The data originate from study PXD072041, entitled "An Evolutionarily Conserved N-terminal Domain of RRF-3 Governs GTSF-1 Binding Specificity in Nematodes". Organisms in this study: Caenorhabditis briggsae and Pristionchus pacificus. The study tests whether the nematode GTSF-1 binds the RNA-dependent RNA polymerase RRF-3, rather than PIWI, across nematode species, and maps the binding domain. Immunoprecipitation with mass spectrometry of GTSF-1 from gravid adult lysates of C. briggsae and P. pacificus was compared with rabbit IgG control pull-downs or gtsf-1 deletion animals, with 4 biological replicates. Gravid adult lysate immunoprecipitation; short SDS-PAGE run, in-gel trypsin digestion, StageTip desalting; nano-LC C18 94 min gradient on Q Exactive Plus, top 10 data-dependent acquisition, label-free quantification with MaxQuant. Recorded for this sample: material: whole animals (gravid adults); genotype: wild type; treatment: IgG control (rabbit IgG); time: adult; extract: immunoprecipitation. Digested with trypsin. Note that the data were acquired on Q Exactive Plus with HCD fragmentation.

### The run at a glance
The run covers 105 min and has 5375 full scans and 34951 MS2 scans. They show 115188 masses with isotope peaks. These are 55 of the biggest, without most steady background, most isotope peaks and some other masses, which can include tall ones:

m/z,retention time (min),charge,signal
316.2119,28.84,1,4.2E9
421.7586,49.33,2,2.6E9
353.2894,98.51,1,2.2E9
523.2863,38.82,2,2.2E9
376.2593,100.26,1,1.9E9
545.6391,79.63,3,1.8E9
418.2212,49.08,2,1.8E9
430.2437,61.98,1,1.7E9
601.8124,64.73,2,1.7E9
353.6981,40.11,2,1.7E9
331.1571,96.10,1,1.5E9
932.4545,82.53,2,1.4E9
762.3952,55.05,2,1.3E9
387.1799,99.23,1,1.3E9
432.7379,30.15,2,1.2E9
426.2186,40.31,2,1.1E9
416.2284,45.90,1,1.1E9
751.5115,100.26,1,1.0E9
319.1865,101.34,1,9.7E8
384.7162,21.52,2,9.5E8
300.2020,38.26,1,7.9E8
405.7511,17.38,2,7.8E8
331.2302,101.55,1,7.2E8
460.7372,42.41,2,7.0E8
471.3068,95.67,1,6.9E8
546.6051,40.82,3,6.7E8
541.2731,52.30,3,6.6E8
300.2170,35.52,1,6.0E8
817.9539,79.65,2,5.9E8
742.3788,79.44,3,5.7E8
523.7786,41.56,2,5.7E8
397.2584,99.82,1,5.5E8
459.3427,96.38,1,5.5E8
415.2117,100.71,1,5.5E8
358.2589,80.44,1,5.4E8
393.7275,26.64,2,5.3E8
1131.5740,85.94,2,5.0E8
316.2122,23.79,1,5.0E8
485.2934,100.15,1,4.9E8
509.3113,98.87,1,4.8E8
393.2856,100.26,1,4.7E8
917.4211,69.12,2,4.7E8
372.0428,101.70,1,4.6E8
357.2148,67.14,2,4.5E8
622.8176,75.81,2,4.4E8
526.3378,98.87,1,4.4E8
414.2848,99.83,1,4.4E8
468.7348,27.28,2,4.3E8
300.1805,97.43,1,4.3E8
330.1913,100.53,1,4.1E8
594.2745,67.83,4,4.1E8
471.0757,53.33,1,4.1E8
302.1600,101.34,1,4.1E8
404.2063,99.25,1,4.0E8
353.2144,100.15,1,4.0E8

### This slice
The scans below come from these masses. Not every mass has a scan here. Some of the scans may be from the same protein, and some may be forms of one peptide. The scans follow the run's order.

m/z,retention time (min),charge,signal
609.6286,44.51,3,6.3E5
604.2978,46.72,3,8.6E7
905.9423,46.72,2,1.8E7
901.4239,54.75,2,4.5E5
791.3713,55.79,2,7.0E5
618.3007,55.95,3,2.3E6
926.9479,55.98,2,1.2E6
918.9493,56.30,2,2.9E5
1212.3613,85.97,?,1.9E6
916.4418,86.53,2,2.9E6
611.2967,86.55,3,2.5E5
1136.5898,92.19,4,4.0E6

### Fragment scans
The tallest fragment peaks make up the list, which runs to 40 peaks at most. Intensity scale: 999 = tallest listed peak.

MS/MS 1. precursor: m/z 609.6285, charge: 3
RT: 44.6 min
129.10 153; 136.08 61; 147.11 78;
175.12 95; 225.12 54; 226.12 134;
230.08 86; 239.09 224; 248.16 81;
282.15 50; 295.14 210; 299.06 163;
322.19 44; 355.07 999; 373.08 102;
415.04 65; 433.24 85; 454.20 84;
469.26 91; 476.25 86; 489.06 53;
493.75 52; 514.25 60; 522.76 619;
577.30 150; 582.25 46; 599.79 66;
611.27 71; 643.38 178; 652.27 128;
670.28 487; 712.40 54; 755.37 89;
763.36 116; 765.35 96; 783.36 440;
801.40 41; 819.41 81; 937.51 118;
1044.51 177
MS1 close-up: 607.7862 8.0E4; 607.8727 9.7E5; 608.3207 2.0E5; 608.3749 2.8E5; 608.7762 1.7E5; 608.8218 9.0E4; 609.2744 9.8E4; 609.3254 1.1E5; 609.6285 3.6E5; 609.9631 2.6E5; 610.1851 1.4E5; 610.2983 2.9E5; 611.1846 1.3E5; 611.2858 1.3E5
Peptide call: HSQTSEIP(ox)QC(cam)PLGQTK, 35%; else something else, 65%
Assigned peaks: y1-H2O = 129.10, y1 = 147.11, y2 = 248.16, y6++ = 322.19, y4 = 433.24, y9-NH3++ = 514.25, y9++ = 522.76, y6 = 643.38, b6-H2O = 652.27, b6 = 670.28, a7 = 755.37, b7-H2O = 765.35, b7 = 783.36, y9 = 1044.51

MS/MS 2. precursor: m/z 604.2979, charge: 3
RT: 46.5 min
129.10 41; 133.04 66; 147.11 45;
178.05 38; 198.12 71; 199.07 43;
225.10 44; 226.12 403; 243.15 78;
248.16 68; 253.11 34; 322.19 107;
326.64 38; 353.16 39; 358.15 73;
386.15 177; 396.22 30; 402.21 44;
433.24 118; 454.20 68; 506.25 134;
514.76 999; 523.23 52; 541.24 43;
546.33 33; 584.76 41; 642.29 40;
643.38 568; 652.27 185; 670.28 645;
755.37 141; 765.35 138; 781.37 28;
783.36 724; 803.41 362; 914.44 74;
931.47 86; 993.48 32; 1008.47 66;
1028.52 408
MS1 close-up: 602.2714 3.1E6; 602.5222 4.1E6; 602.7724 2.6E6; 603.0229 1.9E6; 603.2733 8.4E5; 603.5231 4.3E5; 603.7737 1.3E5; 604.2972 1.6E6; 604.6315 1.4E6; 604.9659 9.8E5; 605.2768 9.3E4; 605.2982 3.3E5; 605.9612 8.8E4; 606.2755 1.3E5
Peptide call: HSQTSEIPQC(cam)PLGQTK, 99%
Assigned peaks: y1-H2O = 129.10, imm C(cam) = 133.04, y1 = 147.11, internal PQ-CO = 198.12, b2 = 225.10, internal PQ = 226.12, y2 = 248.16, y6++ = 322.19, b6-H2O++ = 326.64, b3 = 353.16, internal PQC(cam) = 386.15, internal PLGQ = 396.22, y7++ = 402.21, y4 = 433.24, b4 = 454.20, y9-NH3++ = 506.25, y9++ = 514.76, b5-H2O = 523.23, b5 = 541.24, y5 = 546.33, b10++ = 584.76, a6 = 642.29, y6 = 643.38, b6-H2O = 652.27, b6 = 670.28, a7 = 755.37, b7-H2O = 765.35, b7 = 783.36, y7 = 803.41, y8-NH3 = 914.44, y8 = 931.47, b9 = 1008.47, y9 = 1028.52

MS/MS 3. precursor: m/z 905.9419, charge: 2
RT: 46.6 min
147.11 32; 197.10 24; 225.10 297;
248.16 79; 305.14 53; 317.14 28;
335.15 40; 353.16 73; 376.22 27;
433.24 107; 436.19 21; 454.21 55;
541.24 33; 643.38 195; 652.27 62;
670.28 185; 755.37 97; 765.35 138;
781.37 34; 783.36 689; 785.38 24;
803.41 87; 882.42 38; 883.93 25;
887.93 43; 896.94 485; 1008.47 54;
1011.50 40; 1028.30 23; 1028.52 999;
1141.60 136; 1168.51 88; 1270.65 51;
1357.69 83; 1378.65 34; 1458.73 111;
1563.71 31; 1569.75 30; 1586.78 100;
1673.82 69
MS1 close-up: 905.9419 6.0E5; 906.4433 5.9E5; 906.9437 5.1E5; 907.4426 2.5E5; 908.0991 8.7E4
Same neutral mass as scan 2, at another charge and at about the same time. Recurring here: that scan's b7, b9, y1, y2, y4, y6, y7 and y9.
Peptide call: HSQTSEIPQC(cam)PLGQTK, 99%
Assigned peaks: y1 = 147.11, a2 = 197.10, b2 = 225.10, y2 = 248.16, b3-H2O = 335.15, b3 = 353.16, y3 = 376.22, y4 = 433.24, b4-H2O = 436.19, b4 = 454.21, b5 = 541.24, y6 = 643.38, b6-H2O = 652.27, b6 = 670.28, a7 = 755.37, b7-H2O = 765.35, b7 = 783.36, y7 = 803.41, p-H2O++ = 896.94, b9 = 1008.47, y9-NH3 = 1011.50, y9 = 1028.52, y10 = 1141.60, b10 = 1168.51, y11 = 1270.65, y12 = 1357.69, b12 = 1378.65, y13 = 1458.73, b14 = 1563.71, y14-NH3 = 1569.75, y14 = 1586.78, y15 = 1673.82

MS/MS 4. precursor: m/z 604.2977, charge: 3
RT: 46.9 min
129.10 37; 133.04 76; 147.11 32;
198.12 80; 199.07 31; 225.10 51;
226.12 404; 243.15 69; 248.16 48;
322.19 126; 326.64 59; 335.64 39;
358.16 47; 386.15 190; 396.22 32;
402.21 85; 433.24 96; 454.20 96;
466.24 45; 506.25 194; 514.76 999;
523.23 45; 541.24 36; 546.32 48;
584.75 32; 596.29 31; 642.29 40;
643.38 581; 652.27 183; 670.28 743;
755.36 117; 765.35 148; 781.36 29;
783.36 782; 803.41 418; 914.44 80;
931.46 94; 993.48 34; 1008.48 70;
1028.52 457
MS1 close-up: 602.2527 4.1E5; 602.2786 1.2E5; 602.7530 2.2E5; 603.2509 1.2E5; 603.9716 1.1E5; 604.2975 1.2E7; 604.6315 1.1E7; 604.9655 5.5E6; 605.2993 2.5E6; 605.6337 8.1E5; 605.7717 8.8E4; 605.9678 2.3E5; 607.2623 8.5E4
The same precursor as scan 2 and at about the same time. The peaks in common include scan 2's y5, y6, y6++, y7, y7++, y8, y9 and y9++.
Peptide call: HSQTSEIPQC(cam)PLGQTK, 99%
Assigned peaks: y1-H2O = 129.10, imm C(cam) = 133.04, y1 = 147.11, internal PQ-CO = 198.12, b2 = 225.10, internal PQ = 226.12, y2 = 248.16, y6++ = 322.19, b6-H2O++ = 326.64, b6++ = 335.64, internal PQC(cam) = 386.15, internal PLGQ = 396.22, y7++ = 402.21, y4 = 433.24, b4 = 454.20, y8++ = 466.24, y9-NH3++ = 506.25, y9++ = 514.76, b5-H2O = 523.23, b5 = 541.24, y5 = 546.32, b10++ = 584.75, internal PQC(cam)PL = 596.29, a6 = 642.29, y6 = 643.38, b6-H2O = 652.27, b6 = 670.28, a7 = 755.36, b7-H2O = 765.35, b7 = 783.36, y7 = 803.41, y8-NH3 = 914.44, y8 = 931.46, b9 = 1008.48, y9 = 1028.52

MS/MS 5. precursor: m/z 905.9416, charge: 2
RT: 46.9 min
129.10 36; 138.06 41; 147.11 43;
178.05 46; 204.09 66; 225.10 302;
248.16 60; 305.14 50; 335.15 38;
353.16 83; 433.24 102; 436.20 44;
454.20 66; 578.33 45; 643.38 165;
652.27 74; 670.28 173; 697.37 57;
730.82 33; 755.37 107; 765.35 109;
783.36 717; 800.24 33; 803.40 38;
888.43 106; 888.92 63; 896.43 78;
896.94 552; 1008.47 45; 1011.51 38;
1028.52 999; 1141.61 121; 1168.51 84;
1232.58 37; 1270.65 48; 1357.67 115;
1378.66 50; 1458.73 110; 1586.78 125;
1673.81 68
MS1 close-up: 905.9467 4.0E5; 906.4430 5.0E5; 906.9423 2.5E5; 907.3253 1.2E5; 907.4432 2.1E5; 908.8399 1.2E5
The same precursor as scan 3 and at about the same time. The peaks in common include scan 3's y6, y9, y10, y11, y12, y13, y14 and y15.
Peptide call: HSQTSEIPQC(cam)PLGQTK, 99%
Assigned peaks: y1-H2O = 129.10, y1 = 147.11, b2 = 225.10, y2 = 248.16, b3-H2O = 335.15, b3 = 353.16, y4 = 433.24, b4-H2O = 436.20, b4 = 454.20, y6 = 643.38, b6-H2O = 652.27, b6 = 670.28, a7 = 755.37, b7-H2O = 765.35, b7 = 783.36, p-H2O++ = 896.94, b9 = 1008.47, y9 = 1028.52, y10 = 1141.61, b10 = 1168.51, y11 = 1270.65, y12 = 1357.67, b12 = 1378.66, y13 = 1458.73, y14 = 1586.78, y15 = 1673.81

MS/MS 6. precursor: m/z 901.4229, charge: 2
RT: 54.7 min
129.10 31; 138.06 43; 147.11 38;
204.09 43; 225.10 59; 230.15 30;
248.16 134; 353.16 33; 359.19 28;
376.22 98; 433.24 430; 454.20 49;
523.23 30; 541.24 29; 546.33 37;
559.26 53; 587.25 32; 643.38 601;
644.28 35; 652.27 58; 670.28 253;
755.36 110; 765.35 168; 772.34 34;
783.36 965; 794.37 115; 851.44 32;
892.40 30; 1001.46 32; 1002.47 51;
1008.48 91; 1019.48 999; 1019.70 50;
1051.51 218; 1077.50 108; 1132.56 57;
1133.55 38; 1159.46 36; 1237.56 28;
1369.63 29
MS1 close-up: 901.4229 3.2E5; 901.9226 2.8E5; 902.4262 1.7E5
Compared with scan 5, the neutral mass is about 9.04 Da lighter. Recurring here: scan 5's b4, b6, b7, b9, y1, y2, y4 and y6. Moved by the same mass: that scan's b10 to 1159.46, y9 to 1019.48, y10 to 1132.56.
Peptide call: HSQTSEIPQC(triox)PLGQTK, 90%
Assigned peaks: y1-H2O = 129.10, y1 = 147.11, b2 = 225.10, y2-H2O = 230.15, y2 = 248.16, b3 = 353.16, y3-NH3 = 359.19, y3 = 376.22, y4 = 433.24, b4 = 454.20, b5-H2O = 523.23, b5 = 541.24, y5 = 546.33, internal PQC(triox)PL = 587.25, y6 = 643.38, b6-H2O = 652.27, b6 = 670.28, a7 = 755.36, b7-H2O = 765.35, b7 = 783.36, y7 = 794.37, y9-H2O = 1001.46, y9-NH3 = 1002.47, b9 = 1008.48, y9 = 1019.48, y10 = 1132.56, b10 = 1159.46

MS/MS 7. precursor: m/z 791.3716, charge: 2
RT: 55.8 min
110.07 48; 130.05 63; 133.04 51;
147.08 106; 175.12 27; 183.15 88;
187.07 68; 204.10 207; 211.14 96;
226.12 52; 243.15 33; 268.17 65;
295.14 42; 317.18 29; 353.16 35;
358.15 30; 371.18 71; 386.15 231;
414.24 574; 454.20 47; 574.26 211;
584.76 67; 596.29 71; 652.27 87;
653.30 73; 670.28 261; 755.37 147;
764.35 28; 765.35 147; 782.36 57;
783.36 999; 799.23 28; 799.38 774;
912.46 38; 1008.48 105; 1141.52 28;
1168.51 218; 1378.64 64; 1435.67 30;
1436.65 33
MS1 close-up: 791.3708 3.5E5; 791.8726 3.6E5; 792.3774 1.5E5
Against scan 5, this peptide measures about 229.14 Da lighter. The peaks in common include that scan's b3, b4, b6, b7, b9, b10 and b12. Shifted by that mass: that scan's y4 to 204.10 (y2 here), y6 to 414.24 (y4 here), y9 to 799.38 (y7 here), y10 to 912.46 (y8 here).
Peptide call: HSQTSEIPQC(cam)PLGQ, 99%
Assigned peaks: imm H = 110.07, y1-NH3 = 130.05, imm C(cam) = 133.04, y1 = 147.08, internal IP-CO = 183.15, y2-NH3 = 187.07, y2 = 204.10, internal IP = 211.14, internal PQ = 226.12, internal PLG = 268.17, y3 = 317.18, b3 = 353.16, internal C(cam)PL = 371.18, internal PQC(cam) = 386.15, y4 = 414.24, b4 = 454.20, y5 = 574.26, b10++ = 584.76, internal PQC(cam)PL = 596.29, b6-H2O = 652.27, internal PQC(cam)PLG = 653.30, b6 = 670.28, a7 = 755.37, b7-H2O = 765.35, p-H2O++ = 782.36, b7 = 783.36, y7 = 799.38, y8 = 912.46, b9 = 1008.48, b10 = 1168.51, b12 = 1378.64, b13 = 1435.67

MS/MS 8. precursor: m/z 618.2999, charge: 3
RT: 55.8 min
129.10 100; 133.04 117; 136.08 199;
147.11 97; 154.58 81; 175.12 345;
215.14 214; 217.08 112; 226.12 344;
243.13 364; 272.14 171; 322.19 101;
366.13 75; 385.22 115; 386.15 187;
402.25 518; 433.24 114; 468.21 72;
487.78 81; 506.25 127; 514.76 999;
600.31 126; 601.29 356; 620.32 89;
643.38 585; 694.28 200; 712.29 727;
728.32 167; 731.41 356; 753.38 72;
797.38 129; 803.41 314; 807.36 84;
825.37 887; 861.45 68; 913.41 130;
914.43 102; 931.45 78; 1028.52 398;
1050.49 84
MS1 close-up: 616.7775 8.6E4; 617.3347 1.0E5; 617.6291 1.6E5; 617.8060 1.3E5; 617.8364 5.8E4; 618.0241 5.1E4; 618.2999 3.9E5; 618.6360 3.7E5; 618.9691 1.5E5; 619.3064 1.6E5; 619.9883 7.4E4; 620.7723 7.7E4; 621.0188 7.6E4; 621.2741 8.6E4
Peptide call: unknown

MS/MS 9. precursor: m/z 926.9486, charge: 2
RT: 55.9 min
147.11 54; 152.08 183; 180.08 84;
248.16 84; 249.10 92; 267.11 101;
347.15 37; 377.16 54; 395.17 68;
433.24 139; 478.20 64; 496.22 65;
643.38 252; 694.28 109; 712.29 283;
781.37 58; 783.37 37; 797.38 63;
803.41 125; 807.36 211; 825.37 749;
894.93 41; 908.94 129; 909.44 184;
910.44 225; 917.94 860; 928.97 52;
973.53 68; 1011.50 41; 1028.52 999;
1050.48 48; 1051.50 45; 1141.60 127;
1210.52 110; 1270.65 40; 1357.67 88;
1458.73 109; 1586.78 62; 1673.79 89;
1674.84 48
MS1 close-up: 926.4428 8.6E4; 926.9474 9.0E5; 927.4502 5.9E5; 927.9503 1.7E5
Relative to scan 2, this peptide measures about 42.01 Da heavier. The peaks in common include scan 2's y1, y2, y4, y6, y7 and y9. Shifted by that mass: scan 2's b2 to 267.11, b3 to 395.17, b4 to 496.22, b6 to 712.29, b7 to 825.37.
Peptide call: (ac)-HSQTSEIPQC(cam)PLGQTK, 90%
Assigned peaks: y1 = 147.11, a1 = 152.08, b1 = 180.08, y2 = 248.16, b2-H2O = 249.10, b2 = 267.11, b3-H2O = 377.16, b3 = 395.17, y4 = 433.24, b4-H2O = 478.20, b4 = 496.22, y6 = 643.38, b6-H2O = 694.28, b6 = 712.29, a7 = 797.38, y7 = 803.41, b7-H2O = 807.36, b7 = 825.37, p-H2O++ = 917.94, y9-NH3 = 1011.50, y9 = 1028.52, b9 = 1050.48, y10 = 1141.60, b10 = 1210.52, y11 = 1270.65, y12 = 1357.67, y13 = 1458.73, y14 = 1586.78

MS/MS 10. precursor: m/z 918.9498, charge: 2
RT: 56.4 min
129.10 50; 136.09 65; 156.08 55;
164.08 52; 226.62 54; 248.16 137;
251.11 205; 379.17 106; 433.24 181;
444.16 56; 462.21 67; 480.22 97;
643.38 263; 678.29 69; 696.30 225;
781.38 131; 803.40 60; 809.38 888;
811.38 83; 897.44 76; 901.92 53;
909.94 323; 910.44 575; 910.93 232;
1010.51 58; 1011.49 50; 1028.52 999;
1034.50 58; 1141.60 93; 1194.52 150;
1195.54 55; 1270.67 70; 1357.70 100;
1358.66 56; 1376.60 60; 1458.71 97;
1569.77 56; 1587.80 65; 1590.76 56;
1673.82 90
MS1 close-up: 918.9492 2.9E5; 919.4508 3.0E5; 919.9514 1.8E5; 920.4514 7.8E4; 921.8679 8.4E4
Relative to scan 2, this peptide measures about 26.01 Da heavier. Shared peaks include that scan's y2, y4, y6, y7 and y9. Shifted by that mass: that scan's b2 to 251.11, b3 to 379.17, b4 to 480.22, b6 to 696.30, b7 to 809.38.
Peptide call: (+26)-HSQTSEIPQC(cam)PLGQTK, 85%; else something else, 15%
Assigned peaks: y1-H2O = 129.10, a1 = 136.09, b1 = 164.08, y2 = 248.16, b2 = 251.11, b3 = 379.17, y4 = 433.24, b4-H2O = 462.21, b4 = 480.22, y6 = 643.38, b6-H2O = 678.29, b6 = 696.30, a7 = 781.38, y7 = 803.40, b7 = 809.38, p-H2O++ = 909.94, p-NH3++ = 910.44, y9-H2O = 1010.51, y9-NH3 = 1011.49, y9 = 1028.52, b9 = 1034.50, y10 = 1141.60, b10 = 1194.52, y11 = 1270.67, y12 = 1357.70, y13 = 1458.71, y14-NH3 = 1569.77, y15 = 1673.82

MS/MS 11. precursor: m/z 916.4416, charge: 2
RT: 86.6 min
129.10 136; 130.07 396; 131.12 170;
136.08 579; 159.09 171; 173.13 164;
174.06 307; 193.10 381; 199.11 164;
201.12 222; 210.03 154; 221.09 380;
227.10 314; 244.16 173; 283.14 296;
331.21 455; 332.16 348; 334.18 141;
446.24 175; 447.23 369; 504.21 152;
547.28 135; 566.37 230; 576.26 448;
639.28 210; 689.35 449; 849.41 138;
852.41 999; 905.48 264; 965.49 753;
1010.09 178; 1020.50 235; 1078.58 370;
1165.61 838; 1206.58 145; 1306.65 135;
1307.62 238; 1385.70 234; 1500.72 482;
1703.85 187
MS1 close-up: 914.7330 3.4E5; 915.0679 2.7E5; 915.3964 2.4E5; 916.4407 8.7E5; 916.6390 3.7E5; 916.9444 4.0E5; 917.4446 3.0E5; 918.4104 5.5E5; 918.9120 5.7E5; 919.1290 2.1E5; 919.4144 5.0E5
Peptide call: LW(diox)DGYSLLYIEGNEK, 90%
Assigned peaks: y1-H2O = 129.10, imm Y = 136.08, imm W = 159.09, internal SL-CO = 173.13, internal GY-CO = 193.10, internal SL = 201.12, internal GY = 221.09, b2 = 332.16, b4 = 504.21, y5 = 576.26, y6 = 689.35, y7 = 852.41, y8 = 965.49, y9 = 1078.58, y10 = 1165.61, y12 = 1385.70, y13 = 1500.72

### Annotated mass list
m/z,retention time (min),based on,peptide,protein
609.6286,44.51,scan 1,HSQTSEIP(ox)QC(cam)PLGQTK (only a guess),"Let-2 (A0A2A6C679), if the peptide is right"
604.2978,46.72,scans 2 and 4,HSQTSEIPQC(cam)PLGQTK,Let-2 (A0A2A6C679)
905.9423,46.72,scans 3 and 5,HSQTSEIPQC(cam)PLGQTK,Let-2 (A0A2A6C679)
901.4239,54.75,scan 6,HSQTSEIPQC(triox)PLGQTK,Let-2 (A0A2A6C679)
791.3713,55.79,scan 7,HSQTSEIPQC(cam)PLGQ,Let-2 (A0A2A6C679)
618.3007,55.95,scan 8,unknown,-
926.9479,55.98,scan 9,(ac)-HSQTSEIPQC(cam)PLGQTK,Let-2 (A0A2A6C679)
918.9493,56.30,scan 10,(+26)-HSQTSEIPQC(cam)PLGQTK,Let-2 (A0A2A6C679)
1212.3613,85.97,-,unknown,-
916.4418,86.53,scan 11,LW(diox)DGYSLLYIEGNEK,Let-2 (A0A2A6C679)
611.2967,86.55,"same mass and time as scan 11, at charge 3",LW(diox)DGYSLLYIEGNEK,Let-2 (A0A2A6C679)
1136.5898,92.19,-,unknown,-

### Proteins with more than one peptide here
- Scans 2, 3, 4, 5, 6, 7, 9, 10 and 11: 3 peptides of Let-2 (WBGene00107315, A0A2A6C679, Pristionchus pacificus). These scans cover residues 1533-1563 of its 1754 residues. Scan 1 may belong here too.